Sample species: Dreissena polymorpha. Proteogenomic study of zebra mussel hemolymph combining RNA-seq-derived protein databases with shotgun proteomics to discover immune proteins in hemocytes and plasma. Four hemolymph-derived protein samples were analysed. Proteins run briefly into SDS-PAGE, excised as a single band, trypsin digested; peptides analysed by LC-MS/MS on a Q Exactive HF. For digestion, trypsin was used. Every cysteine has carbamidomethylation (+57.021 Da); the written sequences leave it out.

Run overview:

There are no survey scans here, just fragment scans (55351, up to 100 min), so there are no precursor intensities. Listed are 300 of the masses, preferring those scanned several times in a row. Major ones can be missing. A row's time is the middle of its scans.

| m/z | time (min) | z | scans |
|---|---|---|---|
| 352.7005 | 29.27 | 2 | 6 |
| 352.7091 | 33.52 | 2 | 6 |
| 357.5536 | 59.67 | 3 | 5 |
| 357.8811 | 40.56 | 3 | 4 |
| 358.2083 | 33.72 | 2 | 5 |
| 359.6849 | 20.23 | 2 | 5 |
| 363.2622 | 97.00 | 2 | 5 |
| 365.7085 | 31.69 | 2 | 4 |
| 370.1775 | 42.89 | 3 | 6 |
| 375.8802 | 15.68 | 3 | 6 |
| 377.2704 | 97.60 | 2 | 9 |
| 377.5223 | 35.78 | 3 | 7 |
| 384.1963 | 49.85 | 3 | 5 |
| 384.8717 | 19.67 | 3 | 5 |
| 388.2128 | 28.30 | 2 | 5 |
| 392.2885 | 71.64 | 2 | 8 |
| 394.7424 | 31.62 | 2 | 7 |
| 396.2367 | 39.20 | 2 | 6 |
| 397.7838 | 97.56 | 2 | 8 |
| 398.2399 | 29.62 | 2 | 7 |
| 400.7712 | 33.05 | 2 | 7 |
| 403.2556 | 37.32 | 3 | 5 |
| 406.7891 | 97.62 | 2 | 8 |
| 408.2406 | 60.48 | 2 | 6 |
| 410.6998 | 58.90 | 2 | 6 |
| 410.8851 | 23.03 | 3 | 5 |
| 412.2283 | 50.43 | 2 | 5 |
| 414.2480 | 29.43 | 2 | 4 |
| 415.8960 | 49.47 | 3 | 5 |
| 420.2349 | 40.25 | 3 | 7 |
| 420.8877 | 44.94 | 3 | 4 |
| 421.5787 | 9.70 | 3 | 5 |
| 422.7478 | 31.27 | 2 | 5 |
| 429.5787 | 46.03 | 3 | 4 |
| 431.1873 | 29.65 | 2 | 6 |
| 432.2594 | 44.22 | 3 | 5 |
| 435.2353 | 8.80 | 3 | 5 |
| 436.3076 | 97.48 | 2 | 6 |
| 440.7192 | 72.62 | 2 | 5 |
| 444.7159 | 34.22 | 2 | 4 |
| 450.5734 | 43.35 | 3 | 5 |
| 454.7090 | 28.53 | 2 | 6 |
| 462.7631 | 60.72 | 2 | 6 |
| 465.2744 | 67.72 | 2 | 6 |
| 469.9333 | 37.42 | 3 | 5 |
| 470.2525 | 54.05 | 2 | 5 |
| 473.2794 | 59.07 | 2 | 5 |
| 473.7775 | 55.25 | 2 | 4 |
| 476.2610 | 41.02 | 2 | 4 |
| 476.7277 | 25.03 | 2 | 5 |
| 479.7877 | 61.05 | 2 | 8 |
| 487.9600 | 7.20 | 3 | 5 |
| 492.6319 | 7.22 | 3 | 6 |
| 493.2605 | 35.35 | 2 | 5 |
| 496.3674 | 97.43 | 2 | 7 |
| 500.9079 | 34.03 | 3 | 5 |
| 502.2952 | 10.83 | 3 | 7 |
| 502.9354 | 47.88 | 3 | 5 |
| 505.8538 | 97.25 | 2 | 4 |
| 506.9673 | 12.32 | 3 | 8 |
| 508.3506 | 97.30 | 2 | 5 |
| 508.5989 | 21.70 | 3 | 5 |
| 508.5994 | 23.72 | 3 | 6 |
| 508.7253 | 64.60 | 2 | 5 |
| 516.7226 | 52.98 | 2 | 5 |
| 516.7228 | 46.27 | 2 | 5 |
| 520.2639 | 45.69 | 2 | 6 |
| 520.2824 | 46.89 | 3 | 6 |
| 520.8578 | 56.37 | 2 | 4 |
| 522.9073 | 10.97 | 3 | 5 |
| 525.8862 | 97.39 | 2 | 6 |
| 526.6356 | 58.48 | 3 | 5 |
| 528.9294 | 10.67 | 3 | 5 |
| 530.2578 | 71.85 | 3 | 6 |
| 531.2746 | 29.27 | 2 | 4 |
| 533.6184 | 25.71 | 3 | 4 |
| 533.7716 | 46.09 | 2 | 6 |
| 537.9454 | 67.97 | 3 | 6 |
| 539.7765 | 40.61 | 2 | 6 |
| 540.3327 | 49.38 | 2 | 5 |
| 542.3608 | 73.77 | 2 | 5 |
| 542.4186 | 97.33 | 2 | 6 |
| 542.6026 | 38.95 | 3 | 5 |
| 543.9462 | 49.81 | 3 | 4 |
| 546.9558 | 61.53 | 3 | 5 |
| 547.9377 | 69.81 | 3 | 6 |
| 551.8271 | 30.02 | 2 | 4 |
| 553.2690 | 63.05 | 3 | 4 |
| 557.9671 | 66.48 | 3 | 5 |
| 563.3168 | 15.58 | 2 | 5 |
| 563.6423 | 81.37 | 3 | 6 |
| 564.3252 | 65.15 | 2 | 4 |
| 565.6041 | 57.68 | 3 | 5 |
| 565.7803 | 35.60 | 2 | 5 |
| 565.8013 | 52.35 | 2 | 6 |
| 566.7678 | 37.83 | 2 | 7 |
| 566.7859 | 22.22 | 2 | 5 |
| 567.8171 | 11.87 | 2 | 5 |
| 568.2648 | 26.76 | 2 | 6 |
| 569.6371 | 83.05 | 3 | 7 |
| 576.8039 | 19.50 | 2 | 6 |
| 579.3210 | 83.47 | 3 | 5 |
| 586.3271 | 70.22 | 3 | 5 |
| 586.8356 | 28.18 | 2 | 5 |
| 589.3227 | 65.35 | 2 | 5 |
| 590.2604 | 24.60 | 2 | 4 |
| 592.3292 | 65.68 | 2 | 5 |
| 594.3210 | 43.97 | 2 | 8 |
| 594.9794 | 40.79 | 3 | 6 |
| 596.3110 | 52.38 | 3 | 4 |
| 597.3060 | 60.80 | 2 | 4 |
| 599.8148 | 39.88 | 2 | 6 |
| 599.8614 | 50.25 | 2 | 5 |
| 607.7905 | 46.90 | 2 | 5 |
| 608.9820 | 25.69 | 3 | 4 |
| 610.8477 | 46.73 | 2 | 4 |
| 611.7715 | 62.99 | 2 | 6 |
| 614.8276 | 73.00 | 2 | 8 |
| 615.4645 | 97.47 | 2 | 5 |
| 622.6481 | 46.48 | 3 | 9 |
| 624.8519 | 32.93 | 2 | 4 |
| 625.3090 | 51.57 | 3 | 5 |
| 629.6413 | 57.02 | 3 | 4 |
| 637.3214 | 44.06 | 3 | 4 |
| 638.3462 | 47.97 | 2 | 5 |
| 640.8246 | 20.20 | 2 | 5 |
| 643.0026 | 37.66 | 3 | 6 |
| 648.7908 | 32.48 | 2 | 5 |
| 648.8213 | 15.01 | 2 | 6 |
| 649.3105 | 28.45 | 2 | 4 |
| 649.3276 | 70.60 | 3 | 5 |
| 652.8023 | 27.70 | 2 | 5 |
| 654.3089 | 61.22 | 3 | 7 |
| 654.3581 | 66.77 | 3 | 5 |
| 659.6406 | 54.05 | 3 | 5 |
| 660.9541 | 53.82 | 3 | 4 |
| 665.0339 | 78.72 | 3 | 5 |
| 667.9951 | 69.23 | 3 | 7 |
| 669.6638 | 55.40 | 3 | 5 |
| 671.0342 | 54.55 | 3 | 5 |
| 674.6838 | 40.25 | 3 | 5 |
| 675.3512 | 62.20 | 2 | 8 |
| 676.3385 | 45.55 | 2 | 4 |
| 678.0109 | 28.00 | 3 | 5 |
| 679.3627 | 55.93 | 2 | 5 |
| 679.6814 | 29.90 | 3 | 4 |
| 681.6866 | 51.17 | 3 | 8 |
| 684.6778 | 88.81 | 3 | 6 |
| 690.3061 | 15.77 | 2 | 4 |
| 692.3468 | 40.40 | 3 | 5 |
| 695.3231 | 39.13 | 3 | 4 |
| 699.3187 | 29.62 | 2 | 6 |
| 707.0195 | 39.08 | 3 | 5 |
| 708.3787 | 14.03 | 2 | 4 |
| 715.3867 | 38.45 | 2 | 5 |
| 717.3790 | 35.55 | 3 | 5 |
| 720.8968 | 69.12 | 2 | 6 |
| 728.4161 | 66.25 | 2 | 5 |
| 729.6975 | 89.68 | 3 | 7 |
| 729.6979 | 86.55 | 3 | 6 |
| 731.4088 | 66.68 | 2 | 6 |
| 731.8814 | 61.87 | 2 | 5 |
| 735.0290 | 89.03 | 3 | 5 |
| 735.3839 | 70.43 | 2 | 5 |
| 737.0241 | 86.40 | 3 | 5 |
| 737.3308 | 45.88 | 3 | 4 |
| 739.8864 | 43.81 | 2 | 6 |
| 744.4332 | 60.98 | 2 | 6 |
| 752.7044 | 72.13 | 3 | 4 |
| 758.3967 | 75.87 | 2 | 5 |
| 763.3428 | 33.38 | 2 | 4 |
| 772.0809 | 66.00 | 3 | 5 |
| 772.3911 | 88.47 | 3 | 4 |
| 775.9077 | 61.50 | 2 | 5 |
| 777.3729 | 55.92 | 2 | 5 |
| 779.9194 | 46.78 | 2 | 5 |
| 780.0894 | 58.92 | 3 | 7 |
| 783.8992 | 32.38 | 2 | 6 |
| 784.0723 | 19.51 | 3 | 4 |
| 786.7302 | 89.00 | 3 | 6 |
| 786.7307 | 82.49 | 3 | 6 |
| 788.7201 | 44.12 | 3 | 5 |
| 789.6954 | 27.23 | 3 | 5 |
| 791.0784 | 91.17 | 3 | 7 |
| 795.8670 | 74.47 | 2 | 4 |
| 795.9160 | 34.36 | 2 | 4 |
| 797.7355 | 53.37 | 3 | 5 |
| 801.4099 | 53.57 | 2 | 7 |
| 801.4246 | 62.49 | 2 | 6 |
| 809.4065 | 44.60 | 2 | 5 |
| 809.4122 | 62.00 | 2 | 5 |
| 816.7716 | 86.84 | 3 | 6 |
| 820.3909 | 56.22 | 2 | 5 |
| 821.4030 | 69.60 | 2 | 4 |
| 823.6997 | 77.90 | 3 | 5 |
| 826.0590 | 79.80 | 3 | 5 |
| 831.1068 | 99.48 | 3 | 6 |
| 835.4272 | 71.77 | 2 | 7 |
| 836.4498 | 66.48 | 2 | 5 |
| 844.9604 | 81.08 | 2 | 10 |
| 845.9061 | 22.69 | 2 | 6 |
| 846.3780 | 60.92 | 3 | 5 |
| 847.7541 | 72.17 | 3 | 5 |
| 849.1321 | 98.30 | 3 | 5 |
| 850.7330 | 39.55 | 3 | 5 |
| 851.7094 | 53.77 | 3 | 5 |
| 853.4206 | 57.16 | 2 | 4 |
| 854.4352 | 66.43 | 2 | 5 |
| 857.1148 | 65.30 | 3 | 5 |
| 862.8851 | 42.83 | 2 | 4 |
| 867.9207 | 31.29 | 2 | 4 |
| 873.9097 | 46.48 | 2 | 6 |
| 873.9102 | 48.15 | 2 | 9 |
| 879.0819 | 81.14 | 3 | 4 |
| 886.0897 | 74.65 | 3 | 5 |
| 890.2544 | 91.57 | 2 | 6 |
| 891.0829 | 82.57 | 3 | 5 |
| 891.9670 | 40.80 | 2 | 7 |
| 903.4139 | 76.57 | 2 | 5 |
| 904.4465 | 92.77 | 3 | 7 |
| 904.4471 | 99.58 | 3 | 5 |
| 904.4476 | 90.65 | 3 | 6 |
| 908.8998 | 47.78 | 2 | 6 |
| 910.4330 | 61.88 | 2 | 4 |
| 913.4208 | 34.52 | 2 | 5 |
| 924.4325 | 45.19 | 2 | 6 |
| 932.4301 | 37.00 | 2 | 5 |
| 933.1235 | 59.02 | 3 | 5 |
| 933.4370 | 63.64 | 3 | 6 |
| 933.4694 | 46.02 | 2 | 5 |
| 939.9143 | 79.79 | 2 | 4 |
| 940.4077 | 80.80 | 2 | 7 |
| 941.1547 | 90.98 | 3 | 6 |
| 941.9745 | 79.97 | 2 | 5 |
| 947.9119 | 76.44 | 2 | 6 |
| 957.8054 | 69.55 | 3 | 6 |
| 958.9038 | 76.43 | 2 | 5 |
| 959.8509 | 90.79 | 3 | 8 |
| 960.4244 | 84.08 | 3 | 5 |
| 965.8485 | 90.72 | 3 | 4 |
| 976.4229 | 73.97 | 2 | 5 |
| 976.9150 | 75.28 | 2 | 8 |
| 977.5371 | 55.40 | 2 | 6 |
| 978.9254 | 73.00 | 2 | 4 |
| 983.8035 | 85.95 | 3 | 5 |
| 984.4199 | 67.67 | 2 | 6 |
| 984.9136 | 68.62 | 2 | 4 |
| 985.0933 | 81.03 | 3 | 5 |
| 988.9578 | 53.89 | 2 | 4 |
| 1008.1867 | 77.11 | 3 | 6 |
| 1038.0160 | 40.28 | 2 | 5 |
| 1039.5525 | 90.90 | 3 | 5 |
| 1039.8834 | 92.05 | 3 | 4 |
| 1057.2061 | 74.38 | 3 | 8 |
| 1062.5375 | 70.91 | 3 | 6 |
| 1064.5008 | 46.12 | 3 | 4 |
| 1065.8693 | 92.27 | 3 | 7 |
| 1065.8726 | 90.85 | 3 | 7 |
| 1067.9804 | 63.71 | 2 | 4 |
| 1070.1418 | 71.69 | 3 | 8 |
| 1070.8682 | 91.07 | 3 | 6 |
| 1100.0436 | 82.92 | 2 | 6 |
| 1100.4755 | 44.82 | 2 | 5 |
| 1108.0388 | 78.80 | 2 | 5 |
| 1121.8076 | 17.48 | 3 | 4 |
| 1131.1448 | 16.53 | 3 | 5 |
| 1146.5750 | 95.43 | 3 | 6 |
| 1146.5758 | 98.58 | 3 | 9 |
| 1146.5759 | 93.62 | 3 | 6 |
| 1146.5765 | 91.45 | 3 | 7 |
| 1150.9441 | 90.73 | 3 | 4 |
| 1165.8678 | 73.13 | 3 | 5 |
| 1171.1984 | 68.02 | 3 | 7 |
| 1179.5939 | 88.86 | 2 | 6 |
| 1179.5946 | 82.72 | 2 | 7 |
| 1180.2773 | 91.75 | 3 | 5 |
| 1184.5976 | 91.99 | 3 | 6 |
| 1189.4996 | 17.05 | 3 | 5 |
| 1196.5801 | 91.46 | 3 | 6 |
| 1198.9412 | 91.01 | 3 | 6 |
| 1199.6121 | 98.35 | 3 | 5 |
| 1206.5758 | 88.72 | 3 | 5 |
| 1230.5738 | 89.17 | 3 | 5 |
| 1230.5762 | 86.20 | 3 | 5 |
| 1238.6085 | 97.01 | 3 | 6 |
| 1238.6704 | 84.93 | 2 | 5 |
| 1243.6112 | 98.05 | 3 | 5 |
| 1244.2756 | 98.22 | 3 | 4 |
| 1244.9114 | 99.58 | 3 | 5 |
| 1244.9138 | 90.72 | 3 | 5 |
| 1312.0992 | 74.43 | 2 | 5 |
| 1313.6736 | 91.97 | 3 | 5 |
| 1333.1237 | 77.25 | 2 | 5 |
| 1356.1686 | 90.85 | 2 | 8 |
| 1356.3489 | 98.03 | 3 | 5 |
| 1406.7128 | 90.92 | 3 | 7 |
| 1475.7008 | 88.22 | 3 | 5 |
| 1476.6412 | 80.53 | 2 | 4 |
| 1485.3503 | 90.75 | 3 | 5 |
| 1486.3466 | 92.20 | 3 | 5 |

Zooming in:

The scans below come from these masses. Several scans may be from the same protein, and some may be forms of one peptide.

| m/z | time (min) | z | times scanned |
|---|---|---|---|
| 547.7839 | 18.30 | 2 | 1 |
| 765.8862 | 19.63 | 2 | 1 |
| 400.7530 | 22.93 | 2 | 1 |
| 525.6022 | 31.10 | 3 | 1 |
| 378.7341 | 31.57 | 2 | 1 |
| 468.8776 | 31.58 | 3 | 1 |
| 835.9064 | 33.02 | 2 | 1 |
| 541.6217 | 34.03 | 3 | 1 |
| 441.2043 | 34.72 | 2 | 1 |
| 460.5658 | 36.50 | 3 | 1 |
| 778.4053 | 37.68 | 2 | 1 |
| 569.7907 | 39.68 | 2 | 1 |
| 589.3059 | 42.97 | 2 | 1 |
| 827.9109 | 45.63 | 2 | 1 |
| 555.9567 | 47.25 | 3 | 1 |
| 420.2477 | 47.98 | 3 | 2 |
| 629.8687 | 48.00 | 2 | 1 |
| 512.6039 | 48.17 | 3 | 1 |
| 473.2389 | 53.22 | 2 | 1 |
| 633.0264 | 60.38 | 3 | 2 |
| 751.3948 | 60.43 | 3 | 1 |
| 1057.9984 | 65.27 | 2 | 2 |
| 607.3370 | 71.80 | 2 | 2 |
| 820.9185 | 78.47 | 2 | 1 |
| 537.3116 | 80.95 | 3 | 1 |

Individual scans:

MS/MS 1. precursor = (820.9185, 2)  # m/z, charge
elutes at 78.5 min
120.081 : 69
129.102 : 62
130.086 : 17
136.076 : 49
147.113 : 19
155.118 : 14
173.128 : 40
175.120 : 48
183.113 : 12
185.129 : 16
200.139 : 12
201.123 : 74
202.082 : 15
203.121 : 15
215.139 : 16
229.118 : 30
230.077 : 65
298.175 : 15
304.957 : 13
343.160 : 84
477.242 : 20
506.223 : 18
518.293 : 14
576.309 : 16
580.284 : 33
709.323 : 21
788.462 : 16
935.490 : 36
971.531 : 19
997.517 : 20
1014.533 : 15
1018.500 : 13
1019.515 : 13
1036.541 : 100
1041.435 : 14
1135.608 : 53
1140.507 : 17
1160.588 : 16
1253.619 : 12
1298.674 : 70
Peptide candidates:
#1 NDIYVTIIEGNFSR [near certain]
From: Dedicator of cytokinesis 1 (DPMN_068051, A0A9D3Z0D1)
Annotation:
m/z 1036.541: y(9)
m/z 343.160: b(3)
m/z 201.123: internal VT
m/z 1298.674: y(11)
m/z 120.081: imm(F)
m/z 230.077: b(2)
m/z 1135.608: y(10)
m/z 136.076: imm(Y)
m/z 175.120: y(1)
m/z 173.128: internal VT-CO
m/z 935.490: y(8)
m/z 580.284: y(5)
m/z 229.118: internal DI
m/z 709.323: y(6)
m/z 506.223: b(4)
m/z 215.139: internal TI
m/z 202.082: a(2)
m/z 1019.515: y(9)-NH3
m/z 183.113: internal VT-H2O

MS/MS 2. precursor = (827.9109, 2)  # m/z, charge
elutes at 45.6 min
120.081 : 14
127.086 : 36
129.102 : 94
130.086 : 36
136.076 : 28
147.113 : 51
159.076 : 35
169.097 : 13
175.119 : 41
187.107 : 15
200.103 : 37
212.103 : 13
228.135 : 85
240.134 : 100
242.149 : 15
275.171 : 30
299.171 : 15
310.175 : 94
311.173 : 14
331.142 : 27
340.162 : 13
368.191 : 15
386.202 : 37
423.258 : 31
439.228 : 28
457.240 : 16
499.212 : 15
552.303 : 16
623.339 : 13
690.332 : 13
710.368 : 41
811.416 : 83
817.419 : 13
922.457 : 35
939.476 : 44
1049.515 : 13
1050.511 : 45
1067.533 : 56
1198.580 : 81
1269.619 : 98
Peptide candidates:
#1 ASVQAMQQTSAEIYK [near certain]
From: phosphoenolpyruvate mutase (DPMN_014775, A0A9D4N7Y8)
Annotation:
m/z 240.134: b(3)-H2O
m/z 1269.619: y(11)
m/z 310.175: y(2)
m/z 129.102: y(1)-H2O
m/z 228.135: internal VQ
m/z 811.416: y(7)
m/z 1198.580: y(10)
m/z 1067.533: y(9)
m/z 147.113: y(1)
m/z 1050.511: y(9)-NH3
m/z 939.476: y(8)
m/z 710.368: y(6)
m/z 200.103: internal QA
m/z 386.202: b(4)
m/z 130.086: y(1)-NH3
m/z 922.457: y(8)-NH3
m/z 159.076: b(2)
m/z 423.258: y(3)
m/z 439.228: b(5)-H2O
m/z 136.076: imm(Y)
m/z 331.142: internal QAM
m/z 552.303: y(4)
m/z 457.240: b(5)
m/z 368.191: b(4)-H2O
m/z 299.171: internal VQA
m/z 187.107: internal SV
m/z 1049.515: y(9)-H2O
m/z 169.097: internal SV-H2O
m/z 690.332: y(12)-H2O++
m/z 623.339: y(5)

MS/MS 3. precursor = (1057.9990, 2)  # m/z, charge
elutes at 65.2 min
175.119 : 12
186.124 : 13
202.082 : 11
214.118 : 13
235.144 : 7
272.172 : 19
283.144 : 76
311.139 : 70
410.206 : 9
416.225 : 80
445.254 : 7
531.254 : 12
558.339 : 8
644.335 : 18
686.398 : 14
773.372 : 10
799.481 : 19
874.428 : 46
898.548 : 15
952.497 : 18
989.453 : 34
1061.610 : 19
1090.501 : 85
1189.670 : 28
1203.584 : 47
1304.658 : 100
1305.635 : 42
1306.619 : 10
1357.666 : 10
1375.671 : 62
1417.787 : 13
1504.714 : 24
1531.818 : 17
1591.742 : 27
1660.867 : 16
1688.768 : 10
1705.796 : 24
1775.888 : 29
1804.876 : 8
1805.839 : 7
Peptide candidates:
#1 FYVNSEATLTDTELDGSPR [near certain]
From: Vitellogenin domain-containing protein (DPMN_192633, A0A9D4BFA6)
Annotation:
m/z 1090.501: y(10)
m/z 416.225: y(4)
m/z 283.144: a(2)
m/z 311.139: b(2)
m/z 1375.671: y(13)
m/z 1203.584: y(11)
m/z 874.428: y(8)
m/z 989.453: y(9)
m/z 1591.742: y(15)
m/z 1705.796: y(16)
m/z 1504.714: y(14)
m/z 272.172: y(2)
m/z 644.335: y(6)
m/z 186.124: internal VN-CO
m/z 214.118: internal VN
m/z 531.254: y(5)
m/z 175.119: y(1)
m/z 202.082: internal NS
m/z 1688.768: y(16)-NH3
m/z 773.372: y(7)
m/z 1357.666: y(13)-H2O
m/z 410.206: b(3)

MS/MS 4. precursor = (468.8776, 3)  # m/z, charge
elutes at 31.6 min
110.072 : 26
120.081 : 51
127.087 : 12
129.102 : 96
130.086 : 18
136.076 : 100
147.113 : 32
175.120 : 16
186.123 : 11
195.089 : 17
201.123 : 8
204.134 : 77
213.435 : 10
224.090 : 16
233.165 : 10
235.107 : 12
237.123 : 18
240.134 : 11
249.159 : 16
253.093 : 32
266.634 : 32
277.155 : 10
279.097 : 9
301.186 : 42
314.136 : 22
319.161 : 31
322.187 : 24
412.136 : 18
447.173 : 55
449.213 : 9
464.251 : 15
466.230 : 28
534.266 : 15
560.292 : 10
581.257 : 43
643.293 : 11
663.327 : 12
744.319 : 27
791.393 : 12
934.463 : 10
Peptide candidates:
#1 GHHDITYDFDGK [near certain]
From: Vitellogenin domain-containing protein (DPMN_192633, A0A9D4BFA6)
Annotation:
m/z 136.076: imm(Y)
m/z 129.102: y(1)-H2O
m/z 204.134: y(2)
m/z 447.173: b(4)
m/z 120.081: imm(F)
m/z 581.257: y(5)
m/z 253.093: internal HD
m/z 147.113: y(1)
m/z 319.161: y(3)
m/z 466.230: y(4)
m/z 744.319: y(6)
m/z 110.072: imm(H)
m/z 314.136: b(3)-H2O
m/z 130.086: y(1)-NH3
m/z 195.089: b(2)
m/z 224.090: b(4)++
m/z 186.123: y(2)-H2O
m/z 643.293: b(6)-H2O
m/z 279.097: internal YD

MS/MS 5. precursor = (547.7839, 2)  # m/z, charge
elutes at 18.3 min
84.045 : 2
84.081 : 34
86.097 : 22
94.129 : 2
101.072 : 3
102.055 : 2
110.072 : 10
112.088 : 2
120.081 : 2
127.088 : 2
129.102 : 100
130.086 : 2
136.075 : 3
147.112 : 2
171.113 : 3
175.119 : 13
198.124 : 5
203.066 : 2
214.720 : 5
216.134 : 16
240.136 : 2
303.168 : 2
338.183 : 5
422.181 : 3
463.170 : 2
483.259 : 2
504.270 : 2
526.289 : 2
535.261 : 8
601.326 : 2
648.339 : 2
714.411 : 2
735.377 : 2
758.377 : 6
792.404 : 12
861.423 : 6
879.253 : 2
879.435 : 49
Peptide candidates:
#1 SKSGSLISCR [near certain]
From: Vitellogenin domain-containing protein (DPMN_192633, A0A9D4BFA6)
Annotation:
m/z 879.435: y(8)
m/z 84.081: imm(K-NH3)
m/z 86.097: imm(L/I)
m/z 216.134: b(2)
m/z 175.119: y(1)
m/z 792.404: y(7)
m/z 535.261: y(4)
m/z 861.423: y(8)-H2O
m/z 198.124: b(2)-H2O
m/z 422.181: y(3)
m/z 648.339: y(5)
m/z 504.270: y(9)++
m/z 112.088: imm(R-NH3)
m/z 735.377: y(6)
m/z 303.168: b(3)

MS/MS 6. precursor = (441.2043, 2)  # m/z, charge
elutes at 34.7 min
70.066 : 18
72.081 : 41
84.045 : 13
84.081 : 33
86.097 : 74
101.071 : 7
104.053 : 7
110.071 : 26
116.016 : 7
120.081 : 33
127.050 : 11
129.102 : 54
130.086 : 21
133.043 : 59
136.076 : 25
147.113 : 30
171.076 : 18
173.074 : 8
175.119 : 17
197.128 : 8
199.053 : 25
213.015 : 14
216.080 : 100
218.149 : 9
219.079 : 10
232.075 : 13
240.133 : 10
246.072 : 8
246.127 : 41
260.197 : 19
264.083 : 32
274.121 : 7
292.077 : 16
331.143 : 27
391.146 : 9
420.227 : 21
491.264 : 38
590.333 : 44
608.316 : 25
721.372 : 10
Peptide candidates:
#1 CMVACLK [near certain]
From: Vitellogenin domain-containing protein (DPMN_192633, A0A9D4BFA6)
Annotation:
m/z 86.097: imm(L/I)
m/z 133.043: a(1)
m/z 129.102: y(1)-H2O
m/z 590.333: y(5)
m/z 72.081: imm(V)
m/z 246.127: internal CL-CO
m/z 491.264: y(4)
m/z 84.081: imm(K-NH3)
m/z 264.083: a(2)
m/z 147.113: y(1)
m/z 331.143: internal VAC
m/z 130.086: y(1)-NH3
m/z 420.227: y(3)
m/z 260.197: y(2)
m/z 292.077: b(2)
m/z 232.075: internal AC
m/z 721.372: y(6)
m/z 391.146: b(3)
m/z 274.121: internal CL
m/z 104.053: imm(M)

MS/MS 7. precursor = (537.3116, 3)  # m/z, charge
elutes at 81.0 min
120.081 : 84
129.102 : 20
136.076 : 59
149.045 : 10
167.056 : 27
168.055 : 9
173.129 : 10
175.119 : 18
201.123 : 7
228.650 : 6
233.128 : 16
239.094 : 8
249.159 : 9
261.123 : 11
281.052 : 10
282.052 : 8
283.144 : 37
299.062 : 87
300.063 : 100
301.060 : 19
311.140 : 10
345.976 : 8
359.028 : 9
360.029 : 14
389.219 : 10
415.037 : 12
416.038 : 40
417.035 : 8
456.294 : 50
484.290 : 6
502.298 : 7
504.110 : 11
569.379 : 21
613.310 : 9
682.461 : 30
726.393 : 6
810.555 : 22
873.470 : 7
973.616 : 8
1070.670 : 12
Peptide candidates:
#1 FYIDPYKLLPLAR at M+1 [near certain]
From: H/ACA ribonucleoprotein complex subunit (DPMN_036703, A0A9D4MBB8)
Annotation:
m/z 120.081: imm(F)
m/z 136.076: imm(Y)
m/z 456.294: y(4)
m/z 283.144: a(2)
m/z 682.461: y(6)
m/z 810.555: y(7)
m/z 569.379: y(5)
m/z 175.119: y(1)
m/z 233.128: internal PY-CO
m/z 1070.670: y(9)
m/z 261.123: internal PY
m/z 311.140: b(2)
m/z 389.219: internal PYK
m/z 973.616: y(8)
m/z 228.650: y(4)++

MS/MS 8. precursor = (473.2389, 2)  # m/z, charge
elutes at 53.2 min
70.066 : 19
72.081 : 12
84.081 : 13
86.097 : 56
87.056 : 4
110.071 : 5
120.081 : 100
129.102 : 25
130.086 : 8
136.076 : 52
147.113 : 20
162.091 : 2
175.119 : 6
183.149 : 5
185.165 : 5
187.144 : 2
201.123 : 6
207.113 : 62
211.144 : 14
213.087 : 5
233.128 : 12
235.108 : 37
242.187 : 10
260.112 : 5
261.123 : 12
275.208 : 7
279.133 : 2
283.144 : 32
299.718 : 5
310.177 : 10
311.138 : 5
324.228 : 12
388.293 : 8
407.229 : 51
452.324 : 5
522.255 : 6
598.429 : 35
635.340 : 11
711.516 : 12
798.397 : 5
Peptide candidates:
#1 FYIDPYK [near certain]
From: H/ACA ribonucleoprotein complex subunit (DPMN_036703, A0A9D4MBB8)
Annotation:
m/z 120.081: imm(F)
m/z 86.097: imm(L/I)
m/z 136.076: imm(Y)
m/z 407.229: y(3)
m/z 283.144: a(2)
m/z 129.102: y(1)-H2O
m/z 147.113: y(1)
m/z 70.066: imm(P)
m/z 84.081: imm(K-NH3)
m/z 261.123: internal PY
m/z 233.128: internal PY-CO
m/z 635.340: y(5)
m/z 310.177: y(2)
m/z 130.086: y(1)-NH3
m/z 522.255: y(4)
m/z 213.087: internal DP
m/z 798.397: y(6)
m/z 311.138: b(2)

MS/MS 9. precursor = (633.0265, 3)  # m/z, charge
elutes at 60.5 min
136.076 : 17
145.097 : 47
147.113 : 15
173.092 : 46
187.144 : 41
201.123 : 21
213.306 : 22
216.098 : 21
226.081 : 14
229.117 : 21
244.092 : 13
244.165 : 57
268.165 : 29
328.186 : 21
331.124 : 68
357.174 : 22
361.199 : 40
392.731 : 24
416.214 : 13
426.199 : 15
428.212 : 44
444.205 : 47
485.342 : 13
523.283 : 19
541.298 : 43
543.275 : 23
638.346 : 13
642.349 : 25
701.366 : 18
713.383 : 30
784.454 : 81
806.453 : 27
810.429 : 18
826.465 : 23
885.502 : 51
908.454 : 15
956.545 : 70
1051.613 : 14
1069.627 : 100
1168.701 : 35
Peptide candidates:
#1 ATISQDLVLATPSDKLPK [near certain]
From: Vitellogenin domain-containing protein (DPMN_192633, A0A9D4BFA6)
Annotation:
m/z 1069.627: y(10)
m/z 784.454: y(7)
m/z 956.545: y(9)
m/z 331.124: internal SQD
m/z 244.165: y(2)
m/z 885.502: y(8)
m/z 145.097: a(2)
m/z 444.205: internal ISQD
m/z 173.092: b(2)
m/z 428.212: internal PSDK
m/z 541.298: internal PSDKL
m/z 1168.701: y(11)
m/z 268.165: b(3)-H2O
m/z 806.453: y(15)++
m/z 392.731: y(7)++
m/z 357.174: internal QDL
m/z 328.186: internal DLV
m/z 201.123: internal IS
m/z 216.098: internal SQ
m/z 229.117: internal DL
m/z 810.429: b(8)-H2O
m/z 147.113: y(1)
m/z 1051.613: y(10)-H2O
m/z 244.092: internal QD
m/z 638.346: internal PSDKLP
m/z 485.342: y(4)

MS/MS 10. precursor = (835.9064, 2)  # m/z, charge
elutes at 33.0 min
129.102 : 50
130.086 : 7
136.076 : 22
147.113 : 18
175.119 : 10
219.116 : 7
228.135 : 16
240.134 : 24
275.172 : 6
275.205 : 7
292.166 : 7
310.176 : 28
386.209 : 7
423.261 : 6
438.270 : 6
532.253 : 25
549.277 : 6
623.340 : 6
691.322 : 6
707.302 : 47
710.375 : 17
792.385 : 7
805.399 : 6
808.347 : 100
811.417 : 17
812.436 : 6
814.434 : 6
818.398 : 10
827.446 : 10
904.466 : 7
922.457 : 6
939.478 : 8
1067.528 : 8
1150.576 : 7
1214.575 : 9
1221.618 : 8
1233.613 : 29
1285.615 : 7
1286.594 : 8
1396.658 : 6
Compared with scan 2, this peptide measures about 15.99 Da heavier. Shared peaks include that scan's y(1), y(2), y(3), y(5), y(6), y(7), y(8) and y(9). Moved by the same mass: that scan's y(10) to 1214.575, y(11) to 1285.615.
Peptide candidates:
#1 ASVQAM[Oxidation]QQTSAEIYK [near certain]
From: phosphoenolpyruvate mutase (DPMN_014775, A0A9D4N7Y8)
Annotation:
m/z 129.102: y(1)-H2O
m/z 310.176: y(2)
m/z 240.134: b(3)-H2O
m/z 136.076: imm(Y)
m/z 147.113: y(1)
m/z 811.417: y(7)
m/z 710.375: y(6)
m/z 1214.575: y(10)
m/z 1221.618: y(11)-CH4SO
m/z 939.478: y(8)
m/z 1067.528: y(9)
m/z 292.166: y(2)-H2O
m/z 1285.615: y(11)
m/z 386.209: b(4)
m/z 130.086: y(1)-NH3
m/z 1150.576: y(10)-CH4SO
m/z 423.261: y(3)
m/z 623.340: y(5)
m/z 922.457: y(8)-NH3
m/z 1396.658: y(12)-NH3

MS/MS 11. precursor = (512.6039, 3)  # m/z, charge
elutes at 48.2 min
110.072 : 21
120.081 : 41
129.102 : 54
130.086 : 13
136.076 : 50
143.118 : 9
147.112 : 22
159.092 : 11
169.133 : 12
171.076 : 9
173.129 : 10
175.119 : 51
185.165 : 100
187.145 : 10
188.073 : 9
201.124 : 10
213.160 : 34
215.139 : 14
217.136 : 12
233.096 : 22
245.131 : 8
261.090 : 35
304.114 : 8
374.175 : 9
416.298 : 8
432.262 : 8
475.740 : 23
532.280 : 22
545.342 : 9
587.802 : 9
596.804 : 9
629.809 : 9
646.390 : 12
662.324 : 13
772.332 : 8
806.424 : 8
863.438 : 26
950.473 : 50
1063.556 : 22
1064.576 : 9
Peptide candidates:
#1 VLMELSGCTLKER [near certain]
From: Vitellogenin domain-containing protein (DPMN_192633, A0A9D4BFA6)
Annotation:
m/z 185.165: a(2)
m/z 175.119: y(1)
m/z 950.473: y(8)
m/z 261.090: internal ME
m/z 213.160: b(2)
m/z 863.438: y(7)
m/z 475.740: y(8)++
m/z 233.096: internal ME-CO
m/z 532.280: y(9)++
m/z 1063.556: y(9)
m/z 215.139: internal TL
m/z 662.324: y(11)++
m/z 217.136: internal LM-CO
m/z 646.390: y(5)
m/z 173.129: internal LS-CO
m/z 201.124: internal LS
m/z 187.145: internal TL-CO
m/z 374.175: internal LME
m/z 545.342: y(4)
m/z 587.802: y(10)-H2O++
m/z 596.804: y(10)++
m/z 245.131: internal LM
m/z 806.424: y(6)
m/z 432.262: y(3)

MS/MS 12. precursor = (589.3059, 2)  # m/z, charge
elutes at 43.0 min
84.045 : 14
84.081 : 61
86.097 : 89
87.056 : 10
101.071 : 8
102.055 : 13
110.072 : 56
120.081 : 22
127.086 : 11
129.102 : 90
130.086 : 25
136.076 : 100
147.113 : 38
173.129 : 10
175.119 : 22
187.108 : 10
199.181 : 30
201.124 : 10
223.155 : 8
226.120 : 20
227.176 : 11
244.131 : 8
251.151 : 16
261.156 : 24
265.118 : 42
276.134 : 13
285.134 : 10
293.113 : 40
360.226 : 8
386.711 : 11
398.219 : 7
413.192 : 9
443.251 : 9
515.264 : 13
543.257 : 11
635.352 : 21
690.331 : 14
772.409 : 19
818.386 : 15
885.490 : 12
Peptide candidates:
#1 YELHFQVNK [near certain]
From: Vitellogenin domain-containing protein (DPMN_192633, A0A9D4BFA6)
Annotation:
m/z 136.076: imm(Y)
m/z 129.102: y(1)-H2O
m/z 86.097: imm(L/I)
m/z 84.081: imm(K-NH3)
m/z 110.072: imm(H)
m/z 265.118: a(2)
m/z 293.113: b(2)
m/z 147.113: y(1)
m/z 130.086: y(1)-NH3
m/z 261.156: y(2)
m/z 120.081: imm(F)
m/z 635.352: y(5)
m/z 772.409: y(6)
m/z 251.151: internal LH
m/z 818.386: b(6)
m/z 690.331: b(5)
m/z 84.045: imm(E-H2O)
m/z 276.134: internal FQ
m/z 515.264: a(4)
m/z 102.055: imm(E)
m/z 885.490: y(7)
m/z 386.711: y(6)++
m/z 543.257: b(4)
m/z 285.134: internal HF
m/z 87.056: imm(N)
m/z 443.251: y(7)++
m/z 413.192: internal HFQ
m/z 244.131: y(2)-NH3
m/z 223.155: internal LH-CO
m/z 360.226: y(3)
m/z 101.071: imm(Q)
m/z 398.219: internal LHF

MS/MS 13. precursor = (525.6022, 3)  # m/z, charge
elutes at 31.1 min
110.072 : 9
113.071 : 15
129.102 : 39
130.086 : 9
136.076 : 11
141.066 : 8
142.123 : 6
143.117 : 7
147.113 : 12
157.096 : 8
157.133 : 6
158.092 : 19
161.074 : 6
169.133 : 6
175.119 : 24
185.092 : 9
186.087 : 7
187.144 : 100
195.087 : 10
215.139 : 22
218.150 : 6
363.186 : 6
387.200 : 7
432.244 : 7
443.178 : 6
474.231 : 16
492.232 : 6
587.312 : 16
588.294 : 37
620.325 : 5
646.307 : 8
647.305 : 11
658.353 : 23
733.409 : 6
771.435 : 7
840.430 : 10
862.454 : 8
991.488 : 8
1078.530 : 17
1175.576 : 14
Peptide candidates:
#1 TLNAPSEELKESEK [near certain]
From: Dedicator of cytokinesis 1 (DPMN_068051, A0A9D3Z0D1)
Annotation:
m/z 187.144: a(2)
m/z 129.102: y(1)-H2O
m/z 588.294: y(10)++
m/z 215.139: b(2)
m/z 158.092: internal NA-CO
m/z 1078.530: y(9)
m/z 1175.576: y(10)
m/z 147.113: y(1)
m/z 185.092: internal PS
m/z 130.086: y(1)-NH3
m/z 862.454: y(7)
m/z 991.488: y(8)
m/z 157.096: internal PS-CO
m/z 186.087: internal NA
m/z 492.232: y(4)
m/z 733.409: y(6)
m/z 363.186: y(3)
m/z 443.178: internal PSEE
m/z 620.325: y(5)
Probable co-eluting peptide: GHNKPVTALALSPDR/3 at m/z 525.96, with y(1) 175.119, b(2) 195.087, y(3) 387.200, y(4) 474.231, y(5) 587.312, y(6) 658.353, y(7) 771.435

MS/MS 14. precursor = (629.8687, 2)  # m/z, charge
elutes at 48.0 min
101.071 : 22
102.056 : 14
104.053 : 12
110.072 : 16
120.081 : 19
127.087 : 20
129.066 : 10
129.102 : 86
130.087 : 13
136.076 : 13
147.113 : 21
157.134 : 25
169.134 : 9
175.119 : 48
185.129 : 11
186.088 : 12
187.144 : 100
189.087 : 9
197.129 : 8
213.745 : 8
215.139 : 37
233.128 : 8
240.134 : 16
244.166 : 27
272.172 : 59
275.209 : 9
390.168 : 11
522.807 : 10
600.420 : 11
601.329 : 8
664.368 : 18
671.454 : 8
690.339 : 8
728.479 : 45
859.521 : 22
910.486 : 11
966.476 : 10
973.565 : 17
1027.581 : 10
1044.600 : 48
Peptide candidates:
#1 TIANMGAALIKR [near certain]
From: Vitellogenin domain-containing protein (DPMN_192633, A0A9D4BFA6)
Annotation:
m/z 187.144: a(2)
m/z 1044.600: y(10)
m/z 175.119: y(1)
m/z 728.479: y(7)
m/z 215.139: b(2)
m/z 157.134: internal IA-CO
m/z 101.071: internal GA-CO
m/z 859.521: y(8)
m/z 973.565: y(9)
m/z 104.053: imm(M)
m/z 186.088: internal AN
m/z 185.129: internal IA
m/z 600.420: y(5)
m/z 1027.581: y(10)-NH3
m/z 522.807: y(10)++
m/z 129.066: internal GA
m/z 197.129: b(2)-H2O
m/z 671.454: y(6)

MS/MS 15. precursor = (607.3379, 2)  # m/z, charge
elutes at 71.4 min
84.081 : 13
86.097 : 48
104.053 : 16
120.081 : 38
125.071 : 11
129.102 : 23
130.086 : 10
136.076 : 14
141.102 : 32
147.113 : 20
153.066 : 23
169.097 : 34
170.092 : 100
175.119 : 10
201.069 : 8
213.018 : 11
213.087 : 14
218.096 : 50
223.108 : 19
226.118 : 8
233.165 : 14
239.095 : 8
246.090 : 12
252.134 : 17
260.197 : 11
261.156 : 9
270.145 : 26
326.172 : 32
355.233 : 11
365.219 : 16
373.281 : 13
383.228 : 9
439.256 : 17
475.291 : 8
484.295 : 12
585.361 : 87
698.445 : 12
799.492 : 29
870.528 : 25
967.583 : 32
Peptide candidates:
#1 NMPATIPDILK at M+1 [near certain]
From: Dedicator of cytokinesis 1 (DPMN_068051, A0A9D3Z0D1)
Annotation:
m/z 585.361: y(5)
m/z 218.096: a(2)
m/z 86.097: imm(L/I)
m/z 169.097: internal PA
m/z 326.172: internal IPD
m/z 967.583: y(9)
m/z 141.102: internal PA-CO
m/z 799.492: y(7)
m/z 270.145: internal PAT
m/z 870.528: y(8)
m/z 129.102: y(1)-H2O
m/z 147.113: y(1)
m/z 252.134: internal PAT-H2O
m/z 439.256: internal IPDI
m/z 104.053: imm(M)
m/z 213.087: internal PD
m/z 373.281: y(3)
m/z 84.081: imm(K-NH3)
m/z 246.090: b(2)
m/z 484.295: y(9)++
m/z 698.445: y(6)
m/z 260.197: y(2)
m/z 130.086: y(1)-NH3
m/z 383.228: internal PATI
m/z 475.291: y(9)-H2O++

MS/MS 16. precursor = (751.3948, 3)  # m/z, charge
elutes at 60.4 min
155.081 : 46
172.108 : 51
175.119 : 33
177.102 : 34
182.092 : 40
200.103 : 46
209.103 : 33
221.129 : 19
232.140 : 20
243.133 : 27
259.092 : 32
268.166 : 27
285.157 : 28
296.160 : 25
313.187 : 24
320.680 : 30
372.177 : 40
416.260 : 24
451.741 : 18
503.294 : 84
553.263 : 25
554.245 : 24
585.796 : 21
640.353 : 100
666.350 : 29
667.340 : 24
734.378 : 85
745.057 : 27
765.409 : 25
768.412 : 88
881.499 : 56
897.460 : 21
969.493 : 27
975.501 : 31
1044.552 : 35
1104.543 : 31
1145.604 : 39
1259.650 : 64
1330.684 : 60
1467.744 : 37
Peptide candidates: not identified

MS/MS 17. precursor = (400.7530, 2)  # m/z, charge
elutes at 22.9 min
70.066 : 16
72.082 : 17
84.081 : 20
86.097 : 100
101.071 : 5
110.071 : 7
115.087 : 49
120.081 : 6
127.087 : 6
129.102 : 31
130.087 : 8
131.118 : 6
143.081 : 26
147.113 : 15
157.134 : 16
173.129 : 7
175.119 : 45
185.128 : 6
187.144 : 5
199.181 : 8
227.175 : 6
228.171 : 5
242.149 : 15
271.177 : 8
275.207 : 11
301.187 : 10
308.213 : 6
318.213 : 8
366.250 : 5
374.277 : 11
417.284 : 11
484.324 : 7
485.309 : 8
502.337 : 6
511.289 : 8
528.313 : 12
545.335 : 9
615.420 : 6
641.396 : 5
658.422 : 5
Peptide candidates:
#1 AALQVK[Carbamyl]K [likely]
#2 [Carbamyl]-AALQVKK [long shot]
From: Uncharacterized protein (DPMN_120764, A0A9D4JQG1)
Annotation, assuming the first:
m/z 86.097: imm(L/I)
m/z 115.087: a(2)
m/z 129.102: y(1)-H2O
m/z 143.081: b(2)
m/z 84.081: imm(K-NH3)
m/z 72.082: imm(V)
m/z 157.134: internal AL-CO
m/z 242.149: internal LQ
m/z 147.113: y(1)
m/z 528.313: y(4)-NH3
m/z 417.284: y(3)
m/z 301.187: y(2)-NH3
m/z 545.335: y(4)
m/z 130.087: y(1)-NH3
m/z 318.213: y(2)
m/z 271.177: internal VK[Carbamyl]
m/z 185.128: internal AL
m/z 101.071: imm(Q)
m/z 641.396: y(5)-NH3
m/z 228.171: a(3)
m/z 658.422: y(5)

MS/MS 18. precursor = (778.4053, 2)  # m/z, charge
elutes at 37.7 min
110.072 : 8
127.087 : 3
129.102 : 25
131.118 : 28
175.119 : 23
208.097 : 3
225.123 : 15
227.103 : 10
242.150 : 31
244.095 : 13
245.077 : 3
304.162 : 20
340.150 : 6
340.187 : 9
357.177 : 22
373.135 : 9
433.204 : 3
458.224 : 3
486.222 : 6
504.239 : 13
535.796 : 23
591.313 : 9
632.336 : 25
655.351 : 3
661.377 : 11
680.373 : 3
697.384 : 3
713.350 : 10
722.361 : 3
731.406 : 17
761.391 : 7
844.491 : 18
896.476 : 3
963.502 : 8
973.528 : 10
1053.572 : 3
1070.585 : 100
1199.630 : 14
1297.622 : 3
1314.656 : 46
Peptide candidates:
#1 LQDEPELVKAEER [near certain]
From: phosphoenolpyruvate mutase (DPMN_014775, A0A9D4N7Y8)
Annotation:
m/z 1070.585: y(9)
m/z 1314.656: y(11)
m/z 242.150: b(2)
m/z 632.336: y(5)
m/z 535.796: y(9)++
m/z 175.119: y(1)
m/z 357.177: b(3)
m/z 304.162: y(2)
m/z 844.491: y(7)
m/z 731.406: y(6)
m/z 225.123: b(2)-NH3
m/z 1199.630: y(10)
m/z 504.239: y(4)
m/z 244.095: internal QD
m/z 973.528: y(8)
m/z 713.350: y(12)-NH3++
m/z 227.103: internal EP
m/z 340.187: internal PEL
m/z 591.313: y(10)-H2O++
m/z 373.135: internal QDE
m/z 486.222: b(4)
m/z 340.150: b(3)-NH3
m/z 433.204: y(3)
m/z 245.077: internal DE
m/z 458.224: a(4)
m/z 1297.622: y(11)-NH3

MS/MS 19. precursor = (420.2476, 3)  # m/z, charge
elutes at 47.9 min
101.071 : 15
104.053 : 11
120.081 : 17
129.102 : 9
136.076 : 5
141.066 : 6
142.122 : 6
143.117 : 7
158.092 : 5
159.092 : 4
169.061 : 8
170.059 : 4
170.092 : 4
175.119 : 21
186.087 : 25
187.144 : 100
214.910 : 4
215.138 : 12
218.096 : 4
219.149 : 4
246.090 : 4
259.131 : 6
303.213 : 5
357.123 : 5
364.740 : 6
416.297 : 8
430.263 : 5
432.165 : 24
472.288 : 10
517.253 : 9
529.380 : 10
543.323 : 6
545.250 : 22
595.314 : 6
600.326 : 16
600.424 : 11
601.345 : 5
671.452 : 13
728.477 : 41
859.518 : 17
The same neutral mass as scan 14, at another charge and at about the same time. The peaks in common include scan 14's b(2), y(1), y(5), y(6), y(7) and y(8).
Peptide candidates:
#1 TIANMGAALIKR [near certain]
From: Vitellogenin domain-containing protein (DPMN_192633, A0A9D4BFA6)
Annotation:
m/z 187.144: a(2)
m/z 728.477: y(7)
m/z 186.087: internal AN
m/z 175.119: y(1)
m/z 859.518: y(8)
m/z 671.452: y(6)
m/z 215.138: b(2)
m/z 600.424: y(5)
m/z 104.053: imm(M)
m/z 529.380: y(4)
m/z 416.297: y(3)
m/z 364.740: y(7)++
m/z 158.092: y(1)-NH3
m/z 303.213: y(2)
m/z 430.263: y(8)++
m/z 246.090: internal NM
m/z 218.096: internal NM-CO

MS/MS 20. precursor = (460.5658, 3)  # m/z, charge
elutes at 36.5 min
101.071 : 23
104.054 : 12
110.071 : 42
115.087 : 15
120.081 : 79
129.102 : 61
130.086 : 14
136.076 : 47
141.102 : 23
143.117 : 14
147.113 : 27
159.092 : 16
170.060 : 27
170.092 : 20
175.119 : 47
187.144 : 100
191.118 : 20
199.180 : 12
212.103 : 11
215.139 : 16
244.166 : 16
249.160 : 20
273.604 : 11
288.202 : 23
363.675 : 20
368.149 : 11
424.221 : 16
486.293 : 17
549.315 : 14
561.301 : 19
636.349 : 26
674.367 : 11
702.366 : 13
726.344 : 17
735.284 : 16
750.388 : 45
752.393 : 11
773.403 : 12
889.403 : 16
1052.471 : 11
Peptide candidates:
#1 TLIYYHEDTPK [near certain]
From: Dedicator of cytokinesis 1 (DPMN_068051, A0A9D3Z0D1)
Annotation:
m/z 187.144: a(2)
m/z 129.102: y(1)-H2O
m/z 136.076: imm(Y)
m/z 110.071: imm(H)
m/z 147.113: y(1)
m/z 363.675: y(6)++
m/z 726.344: y(6)
m/z 215.139: b(2)
m/z 889.403: y(7)
m/z 244.166: y(2)
m/z 130.086: y(1)-NH3
m/z 773.403: b(6)-H2O
m/z 1052.471: y(8)

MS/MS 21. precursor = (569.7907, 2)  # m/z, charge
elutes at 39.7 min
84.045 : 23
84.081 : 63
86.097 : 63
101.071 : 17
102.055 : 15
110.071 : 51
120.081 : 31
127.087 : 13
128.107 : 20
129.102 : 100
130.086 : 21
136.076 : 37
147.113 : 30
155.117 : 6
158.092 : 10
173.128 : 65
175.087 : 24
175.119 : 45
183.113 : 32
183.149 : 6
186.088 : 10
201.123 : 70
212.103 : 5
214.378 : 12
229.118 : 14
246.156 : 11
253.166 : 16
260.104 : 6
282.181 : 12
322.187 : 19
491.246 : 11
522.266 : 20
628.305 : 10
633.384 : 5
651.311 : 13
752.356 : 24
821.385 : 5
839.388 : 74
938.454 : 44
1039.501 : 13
Peptide candidates:
#1 VTVSTEAEFR [near certain]
From: Dedicator of cytokinesis 1 (DPMN_068051, A0A9D3Z0D1)
Annotation:
m/z 839.388: y(7)
m/z 201.123: b(2)
m/z 173.128: a(2)
m/z 175.119: y(1)
m/z 938.454: y(8)
m/z 183.113: b(2)-H2O
m/z 120.081: imm(F)
m/z 752.356: y(6)
m/z 84.045: imm(E-H2O)
m/z 522.266: y(4)
m/z 322.187: y(2)
m/z 102.055: imm(E)
m/z 651.311: y(5)
m/z 1039.501: y(9)
m/z 282.181: b(3)-H2O
m/z 158.092: y(1)-NH3
m/z 821.385: y(7)-H2O

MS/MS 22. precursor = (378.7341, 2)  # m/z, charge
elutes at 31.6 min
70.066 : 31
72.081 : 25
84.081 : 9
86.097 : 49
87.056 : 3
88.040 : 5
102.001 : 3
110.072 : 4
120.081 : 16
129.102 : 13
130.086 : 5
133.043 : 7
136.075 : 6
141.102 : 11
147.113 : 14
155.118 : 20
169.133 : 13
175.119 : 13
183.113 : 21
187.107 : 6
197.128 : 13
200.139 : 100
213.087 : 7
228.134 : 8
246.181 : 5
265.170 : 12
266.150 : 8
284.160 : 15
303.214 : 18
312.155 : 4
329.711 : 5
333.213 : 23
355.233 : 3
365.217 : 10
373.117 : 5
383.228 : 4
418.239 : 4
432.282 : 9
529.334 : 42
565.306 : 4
Peptide candidates:
#1 NIPVSVK [very likely]
From: Vitellogenin domain-containing protein (DPMN_192633, A0A9D4BFA6)
Annotation:
m/z 200.139: a(2)
m/z 86.097: imm(L/I)
m/z 529.334: y(5)
m/z 70.066: imm(P)
m/z 72.081: imm(V)
m/z 333.213: y(3)
m/z 284.160: internal PVS
m/z 147.113: y(1)
m/z 129.102: y(1)-H2O
m/z 169.133: internal PV-CO
m/z 197.128: internal PV
m/z 265.170: y(5)++
m/z 84.081: imm(K-NH3)
m/z 432.282: y(4)
m/z 266.150: internal PVS-H2O
m/z 228.134: b(2)
m/z 187.107: internal VS
m/z 246.181: y(2)
m/z 130.086: y(1)-NH3
m/z 383.228: internal PVSV
m/z 87.056: a(1)

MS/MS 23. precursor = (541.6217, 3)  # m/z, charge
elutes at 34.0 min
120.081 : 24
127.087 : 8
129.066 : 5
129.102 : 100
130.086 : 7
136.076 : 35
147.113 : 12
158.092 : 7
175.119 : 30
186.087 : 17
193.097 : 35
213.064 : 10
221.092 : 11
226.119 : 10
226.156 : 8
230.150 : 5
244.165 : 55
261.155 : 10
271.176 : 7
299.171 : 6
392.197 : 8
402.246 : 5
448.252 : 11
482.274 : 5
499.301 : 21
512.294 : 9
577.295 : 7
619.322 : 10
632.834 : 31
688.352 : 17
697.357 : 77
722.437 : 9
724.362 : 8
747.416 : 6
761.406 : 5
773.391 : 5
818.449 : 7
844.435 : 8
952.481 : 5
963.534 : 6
Peptide candidates:
#1 TKEGVREVFETATR [near certain]
From: Uncharacterized protein (DPMN_120764, A0A9D4JQG1)
Annotation:
m/z 697.357: y(12)++
m/z 632.834: y(11)++
m/z 175.119: y(1)
m/z 120.081: imm(F)
m/z 688.352: y(12)-H2O++
m/z 448.252: y(4)
m/z 724.362: y(6)
m/z 158.092: y(1)-NH3
m/z 577.295: y(5)
m/z 952.481: y(8)
m/z 761.406: y(13)++
m/z 230.150: b(2)

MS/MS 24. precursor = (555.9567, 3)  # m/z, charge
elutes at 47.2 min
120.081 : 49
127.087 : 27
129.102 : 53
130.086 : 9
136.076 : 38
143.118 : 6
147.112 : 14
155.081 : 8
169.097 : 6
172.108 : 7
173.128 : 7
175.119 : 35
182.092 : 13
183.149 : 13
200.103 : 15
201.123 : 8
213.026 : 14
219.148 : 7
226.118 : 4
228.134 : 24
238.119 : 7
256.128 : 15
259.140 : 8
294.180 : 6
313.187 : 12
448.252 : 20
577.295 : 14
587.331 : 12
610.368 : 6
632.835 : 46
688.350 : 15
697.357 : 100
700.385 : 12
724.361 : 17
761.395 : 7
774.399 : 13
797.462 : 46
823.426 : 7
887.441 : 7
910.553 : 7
Relative to scan 23, this peptide measures about 43.00 Da heavier. The peaks in common include that scan's y(1), y(4), y(5), y(6), y(11)++ and y(12)++.
Peptide candidates:
#1 TK[Carbamyl]EGVREVFETATR [likely]
#2 [Carbamyl]-TKEGVREVFETATR [long shot]
From: Uncharacterized protein (DPMN_120764, A0A9D4JQG1), if the peptide is right
Annotation, assuming the first:
m/z 697.357: y(12)++
m/z 120.081: imm(F)
m/z 632.835: y(11)++
m/z 175.119: y(1)
m/z 448.252: y(4)
m/z 724.361: y(6)
m/z 688.350: y(12)-H2O++
m/z 256.128: b(2)-NH3
m/z 577.295: y(5)
m/z 774.399: y(13)-NH3++
m/z 259.140: y(2)-NH3
m/z 823.426: y(7)

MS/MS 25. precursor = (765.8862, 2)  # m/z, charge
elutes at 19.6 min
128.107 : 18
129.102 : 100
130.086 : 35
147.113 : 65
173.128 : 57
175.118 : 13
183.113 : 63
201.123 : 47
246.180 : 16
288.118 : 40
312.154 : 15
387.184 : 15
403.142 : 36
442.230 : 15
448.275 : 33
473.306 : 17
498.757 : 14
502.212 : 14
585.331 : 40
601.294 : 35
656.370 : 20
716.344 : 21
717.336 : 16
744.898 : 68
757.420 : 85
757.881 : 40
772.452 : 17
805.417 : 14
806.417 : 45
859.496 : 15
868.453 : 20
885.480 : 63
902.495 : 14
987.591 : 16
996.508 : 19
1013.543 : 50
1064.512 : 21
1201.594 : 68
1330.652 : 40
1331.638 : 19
Peptide candidates:
#1 VTEGMQQTAHTTVK [near certain]
From: Vitellogenin domain-containing protein (DPMN_192633, A0A9D4BFA6)
Annotation:
m/z 129.102: y(1)-H2O
m/z 757.420: y(7)
m/z 1201.594: y(11)
m/z 147.113: y(1)
m/z 885.480: y(8)
m/z 183.113: b(2)-H2O
m/z 173.128: a(2)
m/z 1013.543: y(9)
m/z 201.123: b(2)
m/z 1330.652: y(12)
m/z 585.331: y(5)
m/z 288.118: internal TEG
m/z 601.294: y(11)++
m/z 130.086: y(1)-NH3
m/z 448.275: y(4)
m/z 716.344: y(13)++
m/z 868.453: y(8)-NH3
m/z 656.370: y(6)
m/z 996.508: y(9)-NH3
m/z 246.180: y(2)
m/z 312.154: b(3)-H2O
m/z 387.184: b(4)
m/z 498.757: y(9)-NH3++

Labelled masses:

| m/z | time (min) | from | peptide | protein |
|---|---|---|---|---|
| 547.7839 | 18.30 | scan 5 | SKSGSLISCR | Vitellogenin domain-containing protein (A0A9D4BFA6) |
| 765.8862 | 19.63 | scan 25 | VTEGMQQTAHTTVK | Vitellogenin domain-containing protein (A0A9D4BFA6) |
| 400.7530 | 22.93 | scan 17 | AALQVK[Carbamyl]K (site uncertain) | Uncharacterized protein (A0A9D4JQG1) |
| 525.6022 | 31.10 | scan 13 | TLNAPSEELKESEK | Dedicator of cytokinesis 1 (A0A9D3Z0D1) |
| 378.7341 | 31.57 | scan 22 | NIPVSVK | Vitellogenin domain-containing protein (A0A9D4BFA6) |
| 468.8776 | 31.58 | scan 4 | GHHDITYDFDGK | Vitellogenin domain-containing protein (A0A9D4BFA6) |
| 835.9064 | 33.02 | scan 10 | ASVQAM[Oxidation]QQTSAEIYK | phosphoenolpyruvate mutase (A0A9D4N7Y8) |
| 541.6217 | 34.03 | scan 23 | TKEGVREVFETATR | Uncharacterized protein (A0A9D4JQG1) |
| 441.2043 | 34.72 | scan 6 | CMVACLK | Vitellogenin domain-containing protein (A0A9D4BFA6) |
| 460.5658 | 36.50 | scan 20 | TLIYYHEDTPK | Dedicator of cytokinesis 1 (A0A9D3Z0D1) |
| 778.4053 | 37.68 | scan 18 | LQDEPELVKAEER | phosphoenolpyruvate mutase (A0A9D4N7Y8) |
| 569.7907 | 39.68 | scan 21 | VTVSTEAEFR | Dedicator of cytokinesis 1 (A0A9D3Z0D1) |
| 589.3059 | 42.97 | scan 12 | YELHFQVNK | Vitellogenin domain-containing protein (A0A9D4BFA6) |
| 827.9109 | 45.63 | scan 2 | ASVQAMQQTSAEIYK | phosphoenolpyruvate mutase (A0A9D4N7Y8) |
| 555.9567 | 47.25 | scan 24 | TK[Carbamyl]EGVREVFETATR (uncertain) | Uncharacterized protein (A0A9D4JQG1), if the peptide is right |
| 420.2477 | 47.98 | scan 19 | TIANMGAALIKR | Vitellogenin domain-containing protein (A0A9D4BFA6) |
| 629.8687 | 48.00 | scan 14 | TIANMGAALIKR | Vitellogenin domain-containing protein (A0A9D4BFA6) |
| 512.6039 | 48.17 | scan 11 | VLMELSGCTLKER | Vitellogenin domain-containing protein (A0A9D4BFA6) |
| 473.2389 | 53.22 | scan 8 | FYIDPYK | H/ACA ribonucleoprotein complex subunit (A0A9D4MBB8) |
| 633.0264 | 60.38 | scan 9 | ATISQDLVLATPSDKLPK | Vitellogenin domain-containing protein (A0A9D4BFA6) |
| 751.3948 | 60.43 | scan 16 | unknown | - |
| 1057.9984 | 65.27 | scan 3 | FYVNSEATLTDTELDGSPR | Vitellogenin domain-containing protein (A0A9D4BFA6) |
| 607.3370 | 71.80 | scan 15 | NMPATIPDILK at M+1 | Dedicator of cytokinesis 1 (A0A9D3Z0D1) |
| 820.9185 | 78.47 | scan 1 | NDIYVTIIEGNFSR | Dedicator of cytokinesis 1 (A0A9D3Z0D1) |
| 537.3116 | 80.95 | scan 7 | FYIDPYKLLPLAR at M+1 | H/ACA ribonucleoprotein complex subunit (A0A9D4MBB8) |

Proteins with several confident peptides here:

- Scans 1, 13, 15, 20 and 21: 5 peptides of Dedicator of cytokinesis 1 (DPMN_068051, A0A9D3Z0D1). These scans cover residues 124-137, 178-188, 195-204, 516-526 and 1122-1135 of its 1381 residues.
- Scans 2, 10 and 18: 2 peptides of phosphoenolpyruvate mutase (DPMN_014775, A0A9D4N7Y8). These scans cover residues 287-301 and 321-333 of its 338 residues.
- Scans 3, 4, 5, 6, 9, 11, 12, 14, 19, 22 and 25: 10 peptides of Vitellogenin domain-containing protein (DPMN_192633, A0A9D4BFA6). These scans cover residues 69-78, 89-101, 129-137, 291-308, 409-415, 517-528, 551-557, 1264-1277, 1299-1310 and 1505-1523 of its 1555 residues.
- Scans 7 and 8: 2 peptides of H/ACA ribonucleoprotein complex subunit (DPMN_036703, A0A9D4MBB8). These scans cover residues 70-82 of its 162 residues.
- Scans 17 and 23: 2 peptides of Uncharacterized protein (DPMN_120764, A0A9D4JQG1). These scans cover residues 163-183 of its 192 residues. Scan 24 may belong here too.